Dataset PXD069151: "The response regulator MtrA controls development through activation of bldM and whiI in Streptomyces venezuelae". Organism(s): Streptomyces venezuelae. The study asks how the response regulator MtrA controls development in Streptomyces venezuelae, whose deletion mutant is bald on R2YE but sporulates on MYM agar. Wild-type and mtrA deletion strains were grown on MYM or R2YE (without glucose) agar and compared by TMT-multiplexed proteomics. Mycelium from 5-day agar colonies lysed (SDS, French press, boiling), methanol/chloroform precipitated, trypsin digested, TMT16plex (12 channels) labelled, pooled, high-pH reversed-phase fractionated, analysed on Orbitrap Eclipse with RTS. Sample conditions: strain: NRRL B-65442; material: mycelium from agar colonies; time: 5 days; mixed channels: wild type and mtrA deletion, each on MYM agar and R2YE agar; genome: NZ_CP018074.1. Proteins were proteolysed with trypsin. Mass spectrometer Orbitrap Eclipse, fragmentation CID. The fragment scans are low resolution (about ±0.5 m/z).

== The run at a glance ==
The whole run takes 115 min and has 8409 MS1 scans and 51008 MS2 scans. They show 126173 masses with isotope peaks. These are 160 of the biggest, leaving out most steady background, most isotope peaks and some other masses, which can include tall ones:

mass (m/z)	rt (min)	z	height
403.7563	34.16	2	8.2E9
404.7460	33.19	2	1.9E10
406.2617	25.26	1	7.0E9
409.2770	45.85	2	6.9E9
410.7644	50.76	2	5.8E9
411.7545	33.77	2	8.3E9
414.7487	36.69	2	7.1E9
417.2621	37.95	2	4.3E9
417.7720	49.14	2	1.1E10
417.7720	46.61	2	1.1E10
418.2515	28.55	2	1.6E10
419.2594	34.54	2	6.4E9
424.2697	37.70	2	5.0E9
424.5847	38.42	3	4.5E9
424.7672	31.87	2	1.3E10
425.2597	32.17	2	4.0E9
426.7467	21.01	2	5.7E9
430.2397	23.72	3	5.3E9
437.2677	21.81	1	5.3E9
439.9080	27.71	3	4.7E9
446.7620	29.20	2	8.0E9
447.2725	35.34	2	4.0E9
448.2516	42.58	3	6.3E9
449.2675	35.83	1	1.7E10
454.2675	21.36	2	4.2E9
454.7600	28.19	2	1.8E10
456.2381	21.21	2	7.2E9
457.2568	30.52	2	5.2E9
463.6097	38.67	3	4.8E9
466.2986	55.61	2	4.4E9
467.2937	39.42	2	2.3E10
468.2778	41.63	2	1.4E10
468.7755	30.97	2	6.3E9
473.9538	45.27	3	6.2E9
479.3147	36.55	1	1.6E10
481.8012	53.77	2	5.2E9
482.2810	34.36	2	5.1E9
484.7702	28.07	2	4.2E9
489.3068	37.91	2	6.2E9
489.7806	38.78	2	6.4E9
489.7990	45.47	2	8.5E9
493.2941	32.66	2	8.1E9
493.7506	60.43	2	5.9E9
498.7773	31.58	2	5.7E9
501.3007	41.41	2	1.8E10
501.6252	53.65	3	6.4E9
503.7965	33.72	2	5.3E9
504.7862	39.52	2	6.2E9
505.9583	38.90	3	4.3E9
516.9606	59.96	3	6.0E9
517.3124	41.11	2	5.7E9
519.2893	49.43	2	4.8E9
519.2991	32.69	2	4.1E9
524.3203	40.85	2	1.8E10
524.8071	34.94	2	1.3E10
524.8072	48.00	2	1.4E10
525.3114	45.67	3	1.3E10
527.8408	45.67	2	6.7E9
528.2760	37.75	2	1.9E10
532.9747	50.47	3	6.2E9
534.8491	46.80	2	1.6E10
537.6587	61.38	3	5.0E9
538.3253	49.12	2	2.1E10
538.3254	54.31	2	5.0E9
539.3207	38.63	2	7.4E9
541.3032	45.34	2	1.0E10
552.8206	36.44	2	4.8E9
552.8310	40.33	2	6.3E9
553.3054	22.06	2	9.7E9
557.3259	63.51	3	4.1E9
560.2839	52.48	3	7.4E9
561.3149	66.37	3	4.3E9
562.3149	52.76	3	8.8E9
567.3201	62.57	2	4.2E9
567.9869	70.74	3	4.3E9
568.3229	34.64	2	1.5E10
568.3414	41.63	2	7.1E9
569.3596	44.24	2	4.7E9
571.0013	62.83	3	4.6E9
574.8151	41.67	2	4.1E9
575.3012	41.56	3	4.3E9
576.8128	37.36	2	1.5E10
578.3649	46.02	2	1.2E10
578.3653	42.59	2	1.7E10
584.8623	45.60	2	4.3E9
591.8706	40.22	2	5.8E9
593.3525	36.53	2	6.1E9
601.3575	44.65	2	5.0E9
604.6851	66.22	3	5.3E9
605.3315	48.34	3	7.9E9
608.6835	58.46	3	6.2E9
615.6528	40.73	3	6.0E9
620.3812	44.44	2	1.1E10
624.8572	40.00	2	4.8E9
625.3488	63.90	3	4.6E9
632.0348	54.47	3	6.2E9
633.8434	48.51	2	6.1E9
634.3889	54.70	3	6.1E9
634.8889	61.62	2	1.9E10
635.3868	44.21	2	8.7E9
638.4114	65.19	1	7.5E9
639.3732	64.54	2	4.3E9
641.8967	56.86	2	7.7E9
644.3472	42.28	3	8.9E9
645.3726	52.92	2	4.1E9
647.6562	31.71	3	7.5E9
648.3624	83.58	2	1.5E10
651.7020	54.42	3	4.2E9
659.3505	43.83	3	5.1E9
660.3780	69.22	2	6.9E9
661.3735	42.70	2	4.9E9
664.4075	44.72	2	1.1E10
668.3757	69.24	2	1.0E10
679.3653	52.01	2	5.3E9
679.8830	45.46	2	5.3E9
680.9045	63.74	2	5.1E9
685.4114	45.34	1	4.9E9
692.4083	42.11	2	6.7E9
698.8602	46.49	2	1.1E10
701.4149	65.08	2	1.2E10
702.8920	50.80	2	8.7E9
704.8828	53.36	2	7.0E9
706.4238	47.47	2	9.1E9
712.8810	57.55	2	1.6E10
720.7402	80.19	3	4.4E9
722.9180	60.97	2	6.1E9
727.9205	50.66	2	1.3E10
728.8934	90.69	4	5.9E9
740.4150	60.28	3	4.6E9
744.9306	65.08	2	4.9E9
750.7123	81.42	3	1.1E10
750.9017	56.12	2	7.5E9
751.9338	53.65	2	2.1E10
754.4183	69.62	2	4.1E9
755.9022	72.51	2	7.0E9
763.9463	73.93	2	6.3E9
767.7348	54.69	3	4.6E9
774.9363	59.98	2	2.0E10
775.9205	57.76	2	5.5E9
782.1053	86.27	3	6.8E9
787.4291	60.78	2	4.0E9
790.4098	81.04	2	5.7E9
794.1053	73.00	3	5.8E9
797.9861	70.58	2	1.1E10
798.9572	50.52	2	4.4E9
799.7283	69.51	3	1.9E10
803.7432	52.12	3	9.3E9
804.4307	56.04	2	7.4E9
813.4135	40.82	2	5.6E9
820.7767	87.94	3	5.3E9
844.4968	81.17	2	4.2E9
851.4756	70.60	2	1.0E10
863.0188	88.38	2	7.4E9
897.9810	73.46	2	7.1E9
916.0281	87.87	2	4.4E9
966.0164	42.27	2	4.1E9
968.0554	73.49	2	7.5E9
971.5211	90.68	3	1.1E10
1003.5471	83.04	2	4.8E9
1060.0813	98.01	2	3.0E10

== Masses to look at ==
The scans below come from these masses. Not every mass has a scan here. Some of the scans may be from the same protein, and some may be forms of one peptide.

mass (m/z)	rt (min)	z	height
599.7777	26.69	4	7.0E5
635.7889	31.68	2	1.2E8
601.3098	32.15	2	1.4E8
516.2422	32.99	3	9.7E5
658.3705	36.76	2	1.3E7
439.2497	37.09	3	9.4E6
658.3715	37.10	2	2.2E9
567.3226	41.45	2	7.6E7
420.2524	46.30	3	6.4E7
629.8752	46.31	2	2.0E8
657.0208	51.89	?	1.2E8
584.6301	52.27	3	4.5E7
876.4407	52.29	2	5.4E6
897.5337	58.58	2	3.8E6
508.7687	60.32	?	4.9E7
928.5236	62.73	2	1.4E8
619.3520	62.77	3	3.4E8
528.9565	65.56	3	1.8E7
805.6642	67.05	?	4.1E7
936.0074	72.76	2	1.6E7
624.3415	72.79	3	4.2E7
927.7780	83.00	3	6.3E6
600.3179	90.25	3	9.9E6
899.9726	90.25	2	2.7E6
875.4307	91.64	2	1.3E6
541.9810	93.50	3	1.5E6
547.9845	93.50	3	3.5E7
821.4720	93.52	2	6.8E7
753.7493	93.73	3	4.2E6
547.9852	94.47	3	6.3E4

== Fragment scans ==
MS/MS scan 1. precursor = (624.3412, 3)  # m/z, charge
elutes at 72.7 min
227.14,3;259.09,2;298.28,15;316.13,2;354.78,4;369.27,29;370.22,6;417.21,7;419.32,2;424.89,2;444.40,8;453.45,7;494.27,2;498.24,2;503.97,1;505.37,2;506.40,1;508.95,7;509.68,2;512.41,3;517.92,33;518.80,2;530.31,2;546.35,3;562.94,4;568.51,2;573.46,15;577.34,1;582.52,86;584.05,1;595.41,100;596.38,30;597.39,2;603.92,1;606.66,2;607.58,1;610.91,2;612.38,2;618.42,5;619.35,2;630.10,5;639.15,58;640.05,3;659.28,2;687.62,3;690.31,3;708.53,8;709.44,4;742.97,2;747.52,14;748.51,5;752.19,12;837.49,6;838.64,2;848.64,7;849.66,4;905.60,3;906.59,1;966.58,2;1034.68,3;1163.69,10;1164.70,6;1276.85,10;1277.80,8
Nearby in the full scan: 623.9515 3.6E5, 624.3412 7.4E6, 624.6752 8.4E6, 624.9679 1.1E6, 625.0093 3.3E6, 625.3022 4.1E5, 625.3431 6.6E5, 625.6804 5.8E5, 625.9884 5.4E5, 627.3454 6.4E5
Assignments:
369.27 → y3 +PPR
595.41 → y5 +PE
298.28 → y5++
708.53 → y6 +L
354.78 → y6++
837.49 → y7 +E
419.32 → y7++
966.58 → y8 +E
512.41 → y9++ +G
562.94 → y10++ +T
505.37 → b2 +(+304.21)-SL
747.52 → b4 +LE
848.64 → b5 +T
905.60 → b6 +G
1034.68 → b7 +E
517.92 → b7++
1163.69 → b8 +E
582.52 → b8++
1276.85 → b9 +L
639.15 → b9++
687.62 → b10++ +P
752.19 → b11++ +E
508.95 → b7-H2O++
573.46 → b8-H2O++
630.10 → b9-H2O++
370.22 → y3 M+1
596.38 → y5 M+1
709.44 → y6 M+1
748.51 → b4 M+1
838.64 → y7 M+1
849.66 → b5 M+1
906.59 → b6 M+1
1164.70 → b8 M+1
1277.80 → b9 M+1
Candidate: (+304.21)-SLLETGEELPEPPR
Estimated confidence: almost certain, 99%

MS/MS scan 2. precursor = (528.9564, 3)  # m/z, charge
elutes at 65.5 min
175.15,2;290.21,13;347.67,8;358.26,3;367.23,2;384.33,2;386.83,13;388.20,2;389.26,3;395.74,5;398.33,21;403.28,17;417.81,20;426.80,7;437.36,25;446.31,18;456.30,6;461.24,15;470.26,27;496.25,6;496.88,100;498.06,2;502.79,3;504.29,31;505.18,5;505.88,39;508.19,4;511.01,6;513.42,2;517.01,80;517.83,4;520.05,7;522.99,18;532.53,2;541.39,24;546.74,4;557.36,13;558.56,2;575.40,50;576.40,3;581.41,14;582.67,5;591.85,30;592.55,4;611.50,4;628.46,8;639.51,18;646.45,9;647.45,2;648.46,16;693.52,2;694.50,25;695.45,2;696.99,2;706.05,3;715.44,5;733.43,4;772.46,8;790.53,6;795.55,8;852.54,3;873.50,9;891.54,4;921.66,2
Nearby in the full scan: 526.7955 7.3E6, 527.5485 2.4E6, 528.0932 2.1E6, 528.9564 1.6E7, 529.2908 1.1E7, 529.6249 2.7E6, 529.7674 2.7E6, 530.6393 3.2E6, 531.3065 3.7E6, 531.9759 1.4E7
Assignments:
175.15 → y1 +R
290.21 → y2 +D
403.28 → y3 +L
504.29 → y4 +T
575.40 → y5 +A
646.45 → y6 +A
733.43 → y7 +S
367.23 → y7++
790.53 → y8 +G
395.74 → y8++
891.54 → y9 +T
446.31 → y9++
502.79 → y10++ +I
581.41 → b2 +(+304.21)-EF
694.50 → b3 +I
795.55 → b4 +T
398.33 → b4++
852.54 → b5 +G
470.26 → b6++ +S
505.88 → b7++ +A
541.39 → b8++ +A
591.85 → b9++ +T
648.46 → b10++ +L
706.05 → b11++ +D
557.36 → y5-H2O
628.46 → y6-H2O
715.44 → y7-H2O
772.46 → y8-H2O
386.83 → y8-H2O++
873.50 → y9-H2O
437.36 → y9-H2O++
461.24 → b6-H2O++
496.88 → b7-H2O++
639.51 → b10-H2O++
696.99 → b11-H2O++
522.99 → parent-H2O+++
505.18 → y4 M+1
558.56 → y5-H2O M+1
647.45 → y6 M+1
695.45 → b3 M+1
Candidate: (+304.21)-EFITGSAATLDR
Estimated confidence: almost certain, 99%

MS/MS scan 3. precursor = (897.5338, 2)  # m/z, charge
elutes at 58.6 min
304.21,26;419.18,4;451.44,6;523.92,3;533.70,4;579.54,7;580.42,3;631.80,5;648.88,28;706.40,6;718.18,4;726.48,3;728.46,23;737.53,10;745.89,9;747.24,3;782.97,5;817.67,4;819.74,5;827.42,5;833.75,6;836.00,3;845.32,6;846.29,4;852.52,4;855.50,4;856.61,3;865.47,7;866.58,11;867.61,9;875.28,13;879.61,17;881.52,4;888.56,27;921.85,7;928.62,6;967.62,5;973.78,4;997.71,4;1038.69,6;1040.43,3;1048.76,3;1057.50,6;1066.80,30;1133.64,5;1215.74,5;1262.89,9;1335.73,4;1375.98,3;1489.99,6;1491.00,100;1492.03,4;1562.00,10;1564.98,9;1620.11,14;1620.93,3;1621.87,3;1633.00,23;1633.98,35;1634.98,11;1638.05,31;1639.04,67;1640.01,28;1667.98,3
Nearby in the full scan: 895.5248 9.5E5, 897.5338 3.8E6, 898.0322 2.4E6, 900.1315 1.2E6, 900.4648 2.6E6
Assignments:
304.21 → y2 +ER
419.18 → y3 +D
728.46 → y6 +PVL
827.42 → y7 +V
928.62 → y8 +T
1057.50 → y9 +E
737.53 → b1 +(+304.21)-K(+304.21)
866.58 → b2 +E
967.62 → b3 +T
1066.80 → b4 +V
1262.89 → b6 +PV
1375.98 → b7 +L
1491.00 → b8 +D
1620.11 → b9 +E
1048.76 → b4-H2O
1038.69 → a4
888.56 → parent-H2O++
1492.03 → b8 M+1
1620.93 → b9 M+1
Candidate: (+304.21)-K(+304.21)ETVPVLDER
Estimated confidence: almost certain, 99%

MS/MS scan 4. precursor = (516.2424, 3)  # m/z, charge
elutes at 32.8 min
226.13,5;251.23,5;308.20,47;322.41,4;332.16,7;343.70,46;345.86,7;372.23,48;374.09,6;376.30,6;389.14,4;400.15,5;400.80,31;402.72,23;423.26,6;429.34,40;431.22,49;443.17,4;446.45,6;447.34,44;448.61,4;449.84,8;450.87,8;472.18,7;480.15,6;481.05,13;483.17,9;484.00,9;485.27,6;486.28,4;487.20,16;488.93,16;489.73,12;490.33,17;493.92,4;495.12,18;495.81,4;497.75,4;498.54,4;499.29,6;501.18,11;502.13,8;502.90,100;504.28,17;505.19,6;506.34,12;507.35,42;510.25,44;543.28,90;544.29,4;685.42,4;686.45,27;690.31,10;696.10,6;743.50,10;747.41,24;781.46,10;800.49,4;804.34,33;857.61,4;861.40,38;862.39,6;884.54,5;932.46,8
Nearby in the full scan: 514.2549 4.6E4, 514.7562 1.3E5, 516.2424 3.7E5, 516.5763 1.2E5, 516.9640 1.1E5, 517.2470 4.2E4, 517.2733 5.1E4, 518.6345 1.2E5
Assignments: no ion series assigned
Candidate: not identified

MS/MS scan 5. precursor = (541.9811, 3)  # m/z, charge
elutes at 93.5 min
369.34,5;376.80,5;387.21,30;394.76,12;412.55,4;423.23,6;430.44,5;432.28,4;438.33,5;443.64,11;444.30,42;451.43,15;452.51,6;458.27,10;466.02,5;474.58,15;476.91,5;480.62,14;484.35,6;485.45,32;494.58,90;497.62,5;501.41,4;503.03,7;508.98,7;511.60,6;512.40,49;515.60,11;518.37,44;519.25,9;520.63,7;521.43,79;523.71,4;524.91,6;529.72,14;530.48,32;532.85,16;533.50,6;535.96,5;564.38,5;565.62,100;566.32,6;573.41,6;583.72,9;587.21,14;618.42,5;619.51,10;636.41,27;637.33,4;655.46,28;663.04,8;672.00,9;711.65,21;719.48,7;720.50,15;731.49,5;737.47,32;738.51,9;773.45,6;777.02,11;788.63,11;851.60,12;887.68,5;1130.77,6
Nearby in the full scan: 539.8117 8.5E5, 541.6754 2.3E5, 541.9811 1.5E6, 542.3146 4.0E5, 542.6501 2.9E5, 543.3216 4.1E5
Assignments:
512.40 → y5
737.47 → y8 +T(-18.01)AA
618.42 → b3 +(+304.21)-LAE
731.49 → b4 +L
788.63 → b5 +G
887.68 → b6 +V
521.43 → b8++ +T(-18.01)A
663.04 → b11++ +APD
711.65 → b12++ +P
636.41 → y7-H2O
637.33 → y7-H2O M+1
738.51 → y8 M+1
Candidate: (+304.21)-LAELGVT(-18.01)AAPDPLA
Estimated confidence: more likely than not, 65%
Other candidates: (+304.21)-LAELGVTAAPD(-18.01)PLA [less likely, 15%]
The site of the modification is ambiguous.

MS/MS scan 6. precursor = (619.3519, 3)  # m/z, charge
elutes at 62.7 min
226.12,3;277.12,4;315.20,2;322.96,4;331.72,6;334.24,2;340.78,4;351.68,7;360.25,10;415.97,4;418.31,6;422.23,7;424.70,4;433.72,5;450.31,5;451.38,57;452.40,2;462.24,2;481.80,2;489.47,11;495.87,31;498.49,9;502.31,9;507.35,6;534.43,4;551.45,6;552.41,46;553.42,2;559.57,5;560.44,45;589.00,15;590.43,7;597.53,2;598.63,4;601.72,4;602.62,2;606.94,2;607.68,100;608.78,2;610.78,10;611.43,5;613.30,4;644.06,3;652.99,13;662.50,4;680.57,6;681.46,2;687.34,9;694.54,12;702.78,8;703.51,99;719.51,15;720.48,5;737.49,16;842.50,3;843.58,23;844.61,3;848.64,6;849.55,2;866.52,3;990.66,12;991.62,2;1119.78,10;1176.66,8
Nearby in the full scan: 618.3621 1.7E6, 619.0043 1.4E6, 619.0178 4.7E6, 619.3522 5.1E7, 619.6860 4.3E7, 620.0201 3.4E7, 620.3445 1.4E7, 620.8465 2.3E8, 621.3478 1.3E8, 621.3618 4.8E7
Assignments:
451.38 → y1 +K(+304.21)
552.41 → y2 +T
680.57 → y3 +Q
340.78 → y3++
737.49 → y4 +G
866.52 → y5 +E
433.72 → y5++
507.35 → y6++ +F
418.31 → b1 +(+304.21)-L
489.47 → b2 +A
843.58 → b5 +EPQ
990.66 → b6 +F
495.87 → b6++
1119.78 → b7 +E
560.44 → b7++
1176.66 → b8 +G
589.00 → b8++
652.99 → b9++ +Q
703.51 → b10++ +T
534.43 → y2-H2O
662.50 → y3-H2O
719.51 → y4-H2O
498.49 → y6-H2O++
551.45 → b7-H2O++
694.54 → b10-H2O++
590.43 → a3
452.40 → y1 M+1
553.42 → y2 M+1
681.46 → y3 M+1
844.61 → b5 M+1
991.62 → b6 M+1
Candidate: (+304.21)-LAEPQFEGQTK(+304.21)
Estimated confidence: almost certain, 99%

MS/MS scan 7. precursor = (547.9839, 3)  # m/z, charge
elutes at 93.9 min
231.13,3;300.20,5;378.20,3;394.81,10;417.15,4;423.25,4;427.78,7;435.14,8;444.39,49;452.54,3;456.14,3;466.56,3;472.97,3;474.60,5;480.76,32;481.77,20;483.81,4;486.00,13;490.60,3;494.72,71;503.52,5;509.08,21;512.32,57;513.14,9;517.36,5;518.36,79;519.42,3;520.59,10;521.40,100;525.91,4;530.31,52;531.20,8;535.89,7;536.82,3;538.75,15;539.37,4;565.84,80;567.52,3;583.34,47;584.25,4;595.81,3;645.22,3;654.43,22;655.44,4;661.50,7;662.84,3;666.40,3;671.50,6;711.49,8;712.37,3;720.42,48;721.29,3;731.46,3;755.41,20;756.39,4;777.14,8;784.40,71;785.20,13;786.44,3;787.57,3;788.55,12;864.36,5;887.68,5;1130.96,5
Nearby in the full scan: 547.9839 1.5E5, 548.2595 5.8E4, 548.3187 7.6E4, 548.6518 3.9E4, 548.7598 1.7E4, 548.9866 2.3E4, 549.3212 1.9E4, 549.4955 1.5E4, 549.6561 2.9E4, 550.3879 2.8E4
Assignments:
300.20 → y3 +PLA
512.32 → y5 +PD
583.34 → y6 +A
654.43 → y7 +A
755.41 → y8 +T
731.46 → b4
788.55 → b5 +G
394.81 → b5++
887.68 → b6 +V
444.39 → b6++
494.72 → b7++ +T
530.31 → b8++ +A
565.84 → b9++ +A
720.42 → b12++ +PDP
777.14 → b13++ +L
486.00 → b7-H2O++
521.40 → b8-H2O++
711.49 → b12-H2O++
513.14 → y5 M+1
584.25 → y6 M+1
655.44 → y7 M+1
756.39 → y8 M+1
Candidate: (+304.21)-LAELGVTAAPDPLA
Estimated confidence: almost certain, 99%

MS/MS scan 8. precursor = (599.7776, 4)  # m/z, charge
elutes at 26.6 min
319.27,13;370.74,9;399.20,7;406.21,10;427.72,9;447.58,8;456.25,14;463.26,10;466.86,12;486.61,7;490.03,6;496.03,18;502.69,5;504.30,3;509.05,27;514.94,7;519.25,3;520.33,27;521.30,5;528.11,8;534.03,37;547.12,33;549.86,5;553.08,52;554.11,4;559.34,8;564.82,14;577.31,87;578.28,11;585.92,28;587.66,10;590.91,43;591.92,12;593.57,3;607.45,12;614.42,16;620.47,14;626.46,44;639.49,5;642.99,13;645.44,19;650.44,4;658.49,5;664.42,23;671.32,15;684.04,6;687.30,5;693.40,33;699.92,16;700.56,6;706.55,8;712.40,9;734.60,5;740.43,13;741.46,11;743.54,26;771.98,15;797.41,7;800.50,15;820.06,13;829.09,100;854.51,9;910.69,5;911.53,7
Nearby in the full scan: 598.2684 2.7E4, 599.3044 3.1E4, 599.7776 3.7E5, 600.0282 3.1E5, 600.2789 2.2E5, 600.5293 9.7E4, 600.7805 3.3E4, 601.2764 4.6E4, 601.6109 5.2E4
Assignments:
319.27 → y3 +GSR
406.21 → y4 +S
463.26 → y5 +G
520.33 → y6 +G
577.31 → y7 +G
740.43 → y8 +Y
370.74 → y8++
797.41 → y9 +G
399.20 → y9++
854.51 → y10 +G
427.72 → y10++
911.53 → y11 +G
456.25 → y11++
528.11 → y13++ +GS
504.30 → b9++
642.99 → b12++ +YGG
671.32 → b13++ +G
699.92 → b14++ +G
743.54 → b15++ +S
771.98 → b16++ +G
800.50 → b17++ +G
829.09 → b18++ +G
910.69 → b19++ +Y
559.34 → y7-H2O
820.06 → b18-H2O++
521.30 → y6 M+1
578.28 → y7 M+1
Candidate: (+304.21)-GSRGGSGGSYGGGGSGGGYGGGSGSR
Estimated confidence: almost certain, 99%

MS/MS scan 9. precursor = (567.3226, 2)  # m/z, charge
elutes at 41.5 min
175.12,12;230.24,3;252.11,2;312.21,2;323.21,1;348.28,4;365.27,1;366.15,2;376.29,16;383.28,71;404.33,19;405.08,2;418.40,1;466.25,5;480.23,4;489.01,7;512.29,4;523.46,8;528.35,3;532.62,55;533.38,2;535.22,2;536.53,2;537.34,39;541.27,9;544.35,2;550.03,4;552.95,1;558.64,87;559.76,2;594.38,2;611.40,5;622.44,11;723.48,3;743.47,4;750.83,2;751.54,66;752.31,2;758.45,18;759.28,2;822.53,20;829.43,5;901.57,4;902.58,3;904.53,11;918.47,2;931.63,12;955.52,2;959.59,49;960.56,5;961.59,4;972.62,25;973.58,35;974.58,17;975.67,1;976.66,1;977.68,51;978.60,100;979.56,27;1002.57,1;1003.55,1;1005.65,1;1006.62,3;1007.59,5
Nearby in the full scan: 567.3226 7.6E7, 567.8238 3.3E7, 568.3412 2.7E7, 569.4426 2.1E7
Assignments:
175.12 → y1 +R
312.21 → y2 +H
383.28 → y3 +A
512.29 → y4 +E
611.40 → y5 +V
758.45 → y6 +F
376.29 → b1 +(+304.21)-A
523.46 → b2 +F
622.44 → b3 +V
751.54 → b4 +E
822.53 → b5 +A
959.59 → b6 +H
348.28 → a1
723.48 → a4
931.63 → a6
558.64 → parent-H2O++
759.28 → y6 M+1
960.56 → b6 M+1
Candidate: (+304.21)-AFVEAHR
Estimated confidence: highly likely, 95%

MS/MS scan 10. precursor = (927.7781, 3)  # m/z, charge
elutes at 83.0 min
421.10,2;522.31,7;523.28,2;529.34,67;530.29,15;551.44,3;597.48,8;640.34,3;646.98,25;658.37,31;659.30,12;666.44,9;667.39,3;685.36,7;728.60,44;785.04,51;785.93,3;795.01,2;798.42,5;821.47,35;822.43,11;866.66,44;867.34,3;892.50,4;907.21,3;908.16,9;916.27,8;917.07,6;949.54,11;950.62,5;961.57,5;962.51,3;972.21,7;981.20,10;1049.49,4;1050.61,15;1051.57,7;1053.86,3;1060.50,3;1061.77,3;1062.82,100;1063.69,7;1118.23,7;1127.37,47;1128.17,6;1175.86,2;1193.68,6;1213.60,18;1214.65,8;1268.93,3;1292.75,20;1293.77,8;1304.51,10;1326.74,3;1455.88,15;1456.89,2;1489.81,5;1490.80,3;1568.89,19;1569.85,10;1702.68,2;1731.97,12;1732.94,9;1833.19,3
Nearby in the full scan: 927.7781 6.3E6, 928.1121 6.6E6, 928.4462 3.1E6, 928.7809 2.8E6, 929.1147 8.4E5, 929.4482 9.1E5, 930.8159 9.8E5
Assignments:
529.34 → y5
658.37 → y6 +E
821.47 → y7 +Y
949.54 → y8 +Q
1050.61 → y9 +T
1213.60 → y10 +Y
1326.74 → y11 +L
1489.81 → y12 +Y
795.01 → y13++ +V
551.44 → b2 +(+304.21)-FV
666.44 → b3 +D
892.50 → b5 +PE
1193.68 → b8 +DGE
597.48 → b8++
1292.75 → b9 +V
646.98 → b9++
1455.88 → b10 +Y
728.60 → b10++
1568.89 → b11 +L
785.04 → b11++
1731.97 → b12 +Y
866.66 → b12++
981.20 → b14++ +TQ
1062.82 → b15++ +Y
1127.37 → b16++ +E
1175.86 → b17++ +P
1268.93 → b19++ +AD
1304.51 → b20++ +A
640.34 → y6-H2O
908.16 → b13-H2O++
972.21 → b14-H2O++
1118.23 → b16-H2O++
530.29 → y5 M+1
659.30 → y6 M+1
667.39 → b3 M+1
822.43 → y7 M+1
950.62 → y8 M+1
1051.57 → y9 M+1
1214.65 → y10 M+1
1293.77 → b9 M+1
1456.89 → b10 M+1
1490.80 → y12 M+1
1569.85 → b11 M+1
1732.94 → b12 M+1
Candidate: (+304.21)-FVDPEDGEVYLYTQYEPADAR
Estimated confidence: almost certain, 99%

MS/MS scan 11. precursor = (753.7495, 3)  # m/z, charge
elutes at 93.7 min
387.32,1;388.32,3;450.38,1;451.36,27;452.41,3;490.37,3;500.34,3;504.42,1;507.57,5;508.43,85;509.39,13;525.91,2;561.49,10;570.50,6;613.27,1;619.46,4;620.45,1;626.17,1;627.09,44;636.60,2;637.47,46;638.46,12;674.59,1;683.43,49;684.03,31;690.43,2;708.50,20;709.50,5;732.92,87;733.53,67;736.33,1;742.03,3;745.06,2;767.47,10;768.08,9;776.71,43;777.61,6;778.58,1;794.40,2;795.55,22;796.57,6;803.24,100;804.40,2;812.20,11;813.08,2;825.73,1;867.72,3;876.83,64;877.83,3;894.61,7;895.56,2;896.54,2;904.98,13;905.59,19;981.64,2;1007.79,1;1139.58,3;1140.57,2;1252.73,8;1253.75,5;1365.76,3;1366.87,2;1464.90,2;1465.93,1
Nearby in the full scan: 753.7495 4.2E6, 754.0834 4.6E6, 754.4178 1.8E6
Assignments: no ion series assigned
Candidate: unknown

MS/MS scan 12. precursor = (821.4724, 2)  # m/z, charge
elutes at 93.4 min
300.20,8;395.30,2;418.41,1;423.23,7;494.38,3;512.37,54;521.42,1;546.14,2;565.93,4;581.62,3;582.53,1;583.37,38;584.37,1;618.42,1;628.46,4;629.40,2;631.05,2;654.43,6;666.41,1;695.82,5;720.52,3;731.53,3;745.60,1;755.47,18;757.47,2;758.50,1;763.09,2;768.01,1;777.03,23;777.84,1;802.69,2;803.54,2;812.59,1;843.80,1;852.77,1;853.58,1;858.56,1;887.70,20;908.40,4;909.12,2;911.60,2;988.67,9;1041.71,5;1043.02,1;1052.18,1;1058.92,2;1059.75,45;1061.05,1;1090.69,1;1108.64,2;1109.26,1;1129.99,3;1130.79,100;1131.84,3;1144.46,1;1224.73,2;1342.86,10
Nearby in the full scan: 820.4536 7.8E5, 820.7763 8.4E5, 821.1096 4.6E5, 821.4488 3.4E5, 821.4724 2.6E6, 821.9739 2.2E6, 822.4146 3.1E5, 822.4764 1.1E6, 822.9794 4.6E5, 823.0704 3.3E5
The same neutral mass as scan 7, in a different charge state. Recurring here: scan 7's b4, b6, y3, y5, y6, y7 and y8.
Assignments:
300.20 → y3 +PLA
512.37 → y5 +PD
583.37 → y6 +A
654.43 → y7 +A
755.47 → y8 +T
911.60 → y10 +GV
731.53 → b4
887.70 → b6 +GV
988.67 → b7 +T
1059.75 → b8 +A
1130.79 → b9 +A
1342.86 → b11 +PD
494.38 → y5-H2O
1041.71 → b8-H2O
584.37 → y6 M+1
1131.84 → b9 M+1
Candidate: (+304.21)-LAELGVTAAPDPLA
Estimated confidence: almost certain, 99%

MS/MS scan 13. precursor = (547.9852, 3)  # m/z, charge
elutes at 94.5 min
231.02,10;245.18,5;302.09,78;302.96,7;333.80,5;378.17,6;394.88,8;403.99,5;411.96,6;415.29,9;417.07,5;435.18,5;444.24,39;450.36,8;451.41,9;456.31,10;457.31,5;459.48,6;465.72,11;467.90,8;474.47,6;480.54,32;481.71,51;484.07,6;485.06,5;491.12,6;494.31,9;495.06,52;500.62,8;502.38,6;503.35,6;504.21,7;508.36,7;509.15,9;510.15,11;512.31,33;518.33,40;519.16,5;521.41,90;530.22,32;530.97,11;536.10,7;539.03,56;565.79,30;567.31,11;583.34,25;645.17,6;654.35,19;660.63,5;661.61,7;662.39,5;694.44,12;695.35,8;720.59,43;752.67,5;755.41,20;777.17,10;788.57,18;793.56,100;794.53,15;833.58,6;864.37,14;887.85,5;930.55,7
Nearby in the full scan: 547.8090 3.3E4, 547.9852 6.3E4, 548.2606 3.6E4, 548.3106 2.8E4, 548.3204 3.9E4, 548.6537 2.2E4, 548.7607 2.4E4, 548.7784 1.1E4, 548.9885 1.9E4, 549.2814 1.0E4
The same neutral mass as scan 12, in a different charge state. Shared peaks include that scan's y5, y6, y7 and y8.
Assignments:
415.29 → y4
512.31 → y5 +P
583.34 → y6 +A
654.35 → y7 +A
755.41 → y8 +T
788.57 → b5
495.06 → b7++ +VT
530.22 → b8++ +A
565.79 → b9++ +A
720.59 → b12++ +PDP
777.17 → b13++ +L
494.31 → y5-H2O
521.41 → b8-H2O++
Candidate: (+304.21)-LAELGVTAAPDPLA
Estimated confidence: highly likely, 90%

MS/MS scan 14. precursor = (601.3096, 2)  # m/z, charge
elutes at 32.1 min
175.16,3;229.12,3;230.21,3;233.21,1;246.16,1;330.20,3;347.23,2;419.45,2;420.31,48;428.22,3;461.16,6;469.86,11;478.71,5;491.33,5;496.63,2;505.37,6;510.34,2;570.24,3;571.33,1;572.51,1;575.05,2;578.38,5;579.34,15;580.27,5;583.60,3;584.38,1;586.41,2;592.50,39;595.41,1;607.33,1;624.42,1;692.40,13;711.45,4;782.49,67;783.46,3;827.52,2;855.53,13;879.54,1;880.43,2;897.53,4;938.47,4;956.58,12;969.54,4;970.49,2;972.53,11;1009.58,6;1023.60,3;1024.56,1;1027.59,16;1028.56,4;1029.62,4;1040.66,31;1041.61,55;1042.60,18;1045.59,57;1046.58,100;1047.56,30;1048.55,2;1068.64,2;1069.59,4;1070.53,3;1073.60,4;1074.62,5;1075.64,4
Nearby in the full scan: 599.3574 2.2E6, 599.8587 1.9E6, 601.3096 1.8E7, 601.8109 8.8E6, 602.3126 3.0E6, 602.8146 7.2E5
Assignments:
175.16 → y1 +R
347.23 → y3 +TA
510.34 → y4 +Y
711.45 → y6 +SN
782.49 → y7 +A
420.31 → b1 +(+304.21)-D
491.33 → b2 +A
578.38 → b3 +S
692.40 → b4 +N
855.53 → b5 +Y
956.58 → b6 +T
1027.59 → b7 +A
229.12 → y2-NH3
330.20 → y3-NH3
938.47 → b6-H2O
1009.58 → b7-H2O
592.50 → parent-H2O++
783.46 → y7 M+1
1028.56 → b7 M+1
Candidate: (+304.21)-DASNYTAR
Estimated confidence: almost certain, 99%

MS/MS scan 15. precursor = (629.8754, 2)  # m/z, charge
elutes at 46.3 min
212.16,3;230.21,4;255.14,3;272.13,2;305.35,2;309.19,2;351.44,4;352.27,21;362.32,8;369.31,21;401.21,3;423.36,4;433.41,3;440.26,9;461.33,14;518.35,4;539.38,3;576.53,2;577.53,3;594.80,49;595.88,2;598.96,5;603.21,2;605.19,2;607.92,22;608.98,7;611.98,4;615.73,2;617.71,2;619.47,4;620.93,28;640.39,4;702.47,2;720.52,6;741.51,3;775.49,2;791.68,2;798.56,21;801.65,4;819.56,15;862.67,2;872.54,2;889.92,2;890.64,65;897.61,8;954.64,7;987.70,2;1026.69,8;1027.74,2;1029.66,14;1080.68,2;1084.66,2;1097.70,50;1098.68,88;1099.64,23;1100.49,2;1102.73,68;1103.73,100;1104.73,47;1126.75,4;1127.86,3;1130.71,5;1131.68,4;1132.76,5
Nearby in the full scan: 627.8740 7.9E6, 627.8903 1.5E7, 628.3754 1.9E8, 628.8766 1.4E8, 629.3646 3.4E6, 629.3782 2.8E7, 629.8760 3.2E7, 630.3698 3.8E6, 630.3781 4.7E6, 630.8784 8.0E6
Assignments:
369.31 → y3 +PPR
440.26 → y4 +A
539.38 → y5 +V
640.39 → y6 +T
741.51 → y7 +T
798.56 → y8 +G
897.61 → y9 +V
362.32 → b1 +(+304.21)-G
461.33 → b2 +V
518.35 → b3 +G
619.47 → b4 +T
720.52 → b5 +T
819.56 → b6 +V
890.64 → b7 +A
987.70 → b8 +P
1084.66 → b9 +P
255.14 → y2-NH3
352.27 → y3-NH3
423.36 → y4-NH3
702.47 → b5-H2O
801.65 → b6-H2O
433.41 → a2
620.93 → parent-H2O++
Candidate: (+304.21)-GVGTTVAPPR
Estimated confidence: almost certain, 99%

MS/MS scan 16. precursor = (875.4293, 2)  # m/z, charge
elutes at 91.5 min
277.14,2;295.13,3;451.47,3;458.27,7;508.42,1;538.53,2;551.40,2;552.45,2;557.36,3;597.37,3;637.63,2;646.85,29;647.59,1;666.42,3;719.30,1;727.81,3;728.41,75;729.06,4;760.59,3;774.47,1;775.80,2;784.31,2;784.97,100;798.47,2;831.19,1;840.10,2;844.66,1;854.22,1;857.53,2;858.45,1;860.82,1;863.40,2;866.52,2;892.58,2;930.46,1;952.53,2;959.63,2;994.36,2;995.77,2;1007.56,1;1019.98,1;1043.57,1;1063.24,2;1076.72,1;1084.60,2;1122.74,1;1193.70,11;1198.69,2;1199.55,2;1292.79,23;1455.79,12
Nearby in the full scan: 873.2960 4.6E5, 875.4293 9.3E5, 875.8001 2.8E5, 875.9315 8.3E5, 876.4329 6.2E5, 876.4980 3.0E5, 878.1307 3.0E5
Compared with scan 10, the neutral mass is about 1031.47 Da lighter. The peaks in common include that scan's b3, b8, b9 and b10. Shifted by that mass: that scan's y11 to 295.13 (y2 here), y12 to 458.27 (y3 here).
Assignments:
295.13 → y2 +LY
458.27 → y3 +Y
557.36 → y4 +V
1084.60 → y9
666.42 → b3 +(+304.21)-FVD
1007.56 → b6 +PED
1193.70 → b8 +GE
1292.79 → b9 +V
1455.79 → b10 +Y
866.52 → parent-H2O++
Candidate: (+304.21)-FVDPEDGEVYLY
Estimated confidence: almost certain, 99%

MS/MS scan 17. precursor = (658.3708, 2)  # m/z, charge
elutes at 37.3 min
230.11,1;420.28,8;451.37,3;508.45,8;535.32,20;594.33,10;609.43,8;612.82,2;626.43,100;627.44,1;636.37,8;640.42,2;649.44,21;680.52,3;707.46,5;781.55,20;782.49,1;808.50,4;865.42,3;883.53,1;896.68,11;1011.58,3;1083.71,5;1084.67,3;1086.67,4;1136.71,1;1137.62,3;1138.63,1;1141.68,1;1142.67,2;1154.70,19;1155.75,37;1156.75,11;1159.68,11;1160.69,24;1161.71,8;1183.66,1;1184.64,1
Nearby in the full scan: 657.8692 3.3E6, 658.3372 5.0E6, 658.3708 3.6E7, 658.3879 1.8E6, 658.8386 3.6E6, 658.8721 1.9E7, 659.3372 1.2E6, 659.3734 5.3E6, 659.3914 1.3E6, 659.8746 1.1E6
Assignments:
451.37 → y1 +K(+304.21)
508.45 → y2 +G
609.43 → y3 +T
680.52 → y4 +A
781.55 → y5 +T
896.68 → y6 +D
420.28 → b1 +(+304.21)-D
535.32 → b2 +D
636.37 → b3 +T
707.46 → b4 +A
808.50 → b5 +T
865.42 → b6 +G
649.44 → parent-H2O++
782.49 → y5 M+1
Candidate: (+304.21)-DDTATGK(+304.21)
Estimated confidence: almost certain, 99%

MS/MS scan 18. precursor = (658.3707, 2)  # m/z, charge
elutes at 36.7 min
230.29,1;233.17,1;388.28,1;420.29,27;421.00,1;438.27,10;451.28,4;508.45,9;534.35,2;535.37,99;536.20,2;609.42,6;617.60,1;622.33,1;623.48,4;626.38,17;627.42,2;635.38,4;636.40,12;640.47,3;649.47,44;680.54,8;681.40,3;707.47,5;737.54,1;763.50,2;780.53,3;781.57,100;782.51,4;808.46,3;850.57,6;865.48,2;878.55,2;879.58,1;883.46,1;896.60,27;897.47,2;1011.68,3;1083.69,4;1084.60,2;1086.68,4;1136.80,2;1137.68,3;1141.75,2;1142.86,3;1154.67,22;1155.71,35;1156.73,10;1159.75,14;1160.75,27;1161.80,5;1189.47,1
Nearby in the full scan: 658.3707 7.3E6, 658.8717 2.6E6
The same precursor as scan 17. Recurring here: that scan's b5, b6, y1, y2, y3, y4, y5 and y6.
Assignments:
451.28 → y1 +K(+304.21)
508.45 → y2 +G
609.42 → y3 +T
680.54 → y4 +A
781.57 → y5 +T
896.60 → y6 +D
420.29 → b1 +(+304.21)-D
535.37 → b2 +D
636.40 → b3 +T
707.47 → b4 +A
808.46 → b5 +T
865.48 → b6 +G
763.50 → y5-H2O
878.55 → y6-H2O
780.53 → a5
649.47 → parent-H2O++
536.20 → b2 M+1
681.40 → y4 M+1
782.51 → y5 M+1
897.47 → y6 M+1
Candidate: (+304.21)-DDTATGK(+304.21)
Estimated confidence: almost certain, 99%

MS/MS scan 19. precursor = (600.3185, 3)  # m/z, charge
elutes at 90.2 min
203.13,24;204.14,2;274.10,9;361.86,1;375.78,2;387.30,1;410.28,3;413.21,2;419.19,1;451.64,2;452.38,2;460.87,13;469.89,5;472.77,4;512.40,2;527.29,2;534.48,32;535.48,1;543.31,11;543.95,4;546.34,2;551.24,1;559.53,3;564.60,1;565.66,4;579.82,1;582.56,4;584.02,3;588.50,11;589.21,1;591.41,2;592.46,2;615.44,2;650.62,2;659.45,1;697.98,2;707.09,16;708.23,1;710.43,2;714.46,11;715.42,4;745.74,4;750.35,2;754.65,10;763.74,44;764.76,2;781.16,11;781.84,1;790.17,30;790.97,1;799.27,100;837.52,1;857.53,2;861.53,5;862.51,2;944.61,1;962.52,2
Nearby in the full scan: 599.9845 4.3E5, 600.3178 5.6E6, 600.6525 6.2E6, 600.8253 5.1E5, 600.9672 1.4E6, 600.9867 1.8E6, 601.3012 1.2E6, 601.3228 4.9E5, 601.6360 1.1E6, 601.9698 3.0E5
Assignments:
203.13 → y2 +PS
274.10 → y3 +A
615.44 → y6 +DLI
714.46 → y7 +V
861.53 → y8 +F
592.46 → b3 +(+304.21)-TGE
750.35 → b5 +GT
469.89 → b7++ +ST
543.31 → b8++ +F
650.62 → b10++ +VD
707.09 → b11++ +L
763.74 → b12++ +I
799.27 → b13++ +A
460.87 → b7-H2O++
534.48 → b8-H2O++
584.02 → b9-H2O++
697.98 → b11-H2O++
754.65 → b12-H2O++
790.17 → b13-H2O++
715.42 → y7 M+1
862.51 → y8 M+1
Candidate: (+304.21)-TGEGTSTFVDLIAPS
Estimated confidence: highly likely, 90%

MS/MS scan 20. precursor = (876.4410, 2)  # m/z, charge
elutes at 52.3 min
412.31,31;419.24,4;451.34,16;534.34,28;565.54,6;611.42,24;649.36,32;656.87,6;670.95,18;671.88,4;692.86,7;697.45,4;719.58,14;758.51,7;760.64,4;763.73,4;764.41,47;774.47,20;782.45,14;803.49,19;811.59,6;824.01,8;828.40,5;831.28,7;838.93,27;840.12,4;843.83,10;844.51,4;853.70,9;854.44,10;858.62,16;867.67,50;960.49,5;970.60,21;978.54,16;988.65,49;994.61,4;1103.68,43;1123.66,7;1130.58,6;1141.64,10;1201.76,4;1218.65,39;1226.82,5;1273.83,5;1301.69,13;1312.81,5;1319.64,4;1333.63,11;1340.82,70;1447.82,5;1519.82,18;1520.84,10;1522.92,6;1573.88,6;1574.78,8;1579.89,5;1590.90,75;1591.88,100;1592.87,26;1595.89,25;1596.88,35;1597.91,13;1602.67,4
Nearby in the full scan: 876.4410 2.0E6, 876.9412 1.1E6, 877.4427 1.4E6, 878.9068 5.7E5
Assignments:
451.34 → y1 +K(+304.21)
611.42 → y2 +C(+57.02)
774.47 → y3 +Y
988.65 → y5 +LT
1103.68 → y6 +D
1218.65 → y7 +D
1333.63 → y8 +D
419.24 → b1 +(+304.21)-N
534.34 → b2 +D
649.36 → b3 +D
764.41 → b4 +D
978.54 → b6 +LT
1141.64 → b7 +Y
1301.69 → b8 +C(+57.02)
970.60 → y5-H2O
1201.76 → y7-NH3
960.49 → b6-H2O
1123.66 → b7-H2O
867.67 → parent-H2O++
Candidate: (+304.21)-NDDDLTYC(+57.02)K(+304.21)
Estimated confidence: almost certain, 99%

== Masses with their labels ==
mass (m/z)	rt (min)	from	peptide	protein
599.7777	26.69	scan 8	(+304.21)-GSRGGSGGSYGGGGSGGGYGGGSGSR	KRT9 of Homo sapiens (or a close relative), a contaminant
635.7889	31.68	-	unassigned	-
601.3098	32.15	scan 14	(+304.21)-DASNYTAR	a variant or close relative of DNA topoisomerase (ATP-hydrolyzing) (A0A5P2CY73)
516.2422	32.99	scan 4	unassigned	-
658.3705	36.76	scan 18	(+304.21)-DDTATGK(+304.21)	pepN
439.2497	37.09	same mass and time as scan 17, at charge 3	(+304.21)-DDTATGK(+304.21)	pepN
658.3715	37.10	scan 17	(+304.21)-DDTATGK(+304.21)	pepN
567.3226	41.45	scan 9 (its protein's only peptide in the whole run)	(+304.21)-AFVEAHR	thiL (rests on one peptide)
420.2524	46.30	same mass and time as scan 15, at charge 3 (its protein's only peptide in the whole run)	(+304.21)-GVGTTVAPPR	GntR family transcriptional regulator (A0A5P2DEI6) (rests on one peptide)
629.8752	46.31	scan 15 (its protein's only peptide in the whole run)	(+304.21)-GVGTTVAPPR	GntR family transcriptional regulator (A0A5P2DEI6) (rests on one peptide)
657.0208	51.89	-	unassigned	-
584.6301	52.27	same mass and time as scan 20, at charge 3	(+304.21)-NDDDLTYC(+57.02)K(+304.21)	pepN
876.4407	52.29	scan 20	(+304.21)-NDDDLTYC(+57.02)K(+304.21)	pepN
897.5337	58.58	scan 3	(+304.21)-K(+304.21)ETVPVLDER	DNA topoisomerase (ATP-hydrolyzing) (A0A5P2CY73)
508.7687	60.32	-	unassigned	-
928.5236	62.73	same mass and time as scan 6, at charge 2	(+304.21)-LAEPQFEGQTK(+304.21)	DNA topoisomerase (ATP-hydrolyzing) (A0A5P2CY73)
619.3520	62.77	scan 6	(+304.21)-LAEPQFEGQTK(+304.21)	DNA topoisomerase (ATP-hydrolyzing) (A0A5P2CY73)
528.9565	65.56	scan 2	(+304.21)-EFITGSAATLDR	DNA topoisomerase (ATP-hydrolyzing) (A0A5P2CY73)
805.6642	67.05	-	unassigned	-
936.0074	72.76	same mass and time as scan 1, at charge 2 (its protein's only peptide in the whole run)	(+304.21)-SLLETGEELPEPPR	Transcriptional regulator (A0A5P2AIZ8) (rests on one peptide)
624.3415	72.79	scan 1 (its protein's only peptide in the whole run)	(+304.21)-SLLETGEELPEPPR	Transcriptional regulator (A0A5P2AIZ8) (rests on one peptide)
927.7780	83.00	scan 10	(+304.21)-FVDPEDGEVYLYTQYEPADAR	pepN
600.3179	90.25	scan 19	(+304.21)-TGEGTSTFVDLIAPS	pepN
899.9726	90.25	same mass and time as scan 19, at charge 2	(+304.21)-TGEGTSTFVDLIAPS	pepN
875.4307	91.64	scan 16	(+304.21)-FVDPEDGEVYLY	pepN
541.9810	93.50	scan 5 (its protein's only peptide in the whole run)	(+304.21)-LAELGVT(-18.01)AAPDPLA (uncertain)	map, if the peptide is right (rests on one peptide)
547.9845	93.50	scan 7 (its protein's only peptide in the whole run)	(+304.21)-LAELGVTAAPDPLA	map (rests on one peptide)
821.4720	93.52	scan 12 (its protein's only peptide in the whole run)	(+304.21)-LAELGVTAAPDPLA	map (rests on one peptide)
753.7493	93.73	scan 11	unassigned	-
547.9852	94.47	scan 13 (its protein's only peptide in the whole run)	(+304.21)-LAELGVTAAPDPLA	map (rests on one peptide)

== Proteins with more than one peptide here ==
- Scans 2, 3, 6 and 14: 4 peptides of DNA topoisomerase (ATP-hydrolyzing) (DEJ50_08520, A0A5P2CY73) or of its close relatives.
- Scans 10, 16, 17, 18, 19 and 20: 5 peptides of Aminopeptidase N (pepN, A0A5P2AZ74). These scans cover residues 54-68, 119-139, 535-543 and 715-721 of its 854 residues.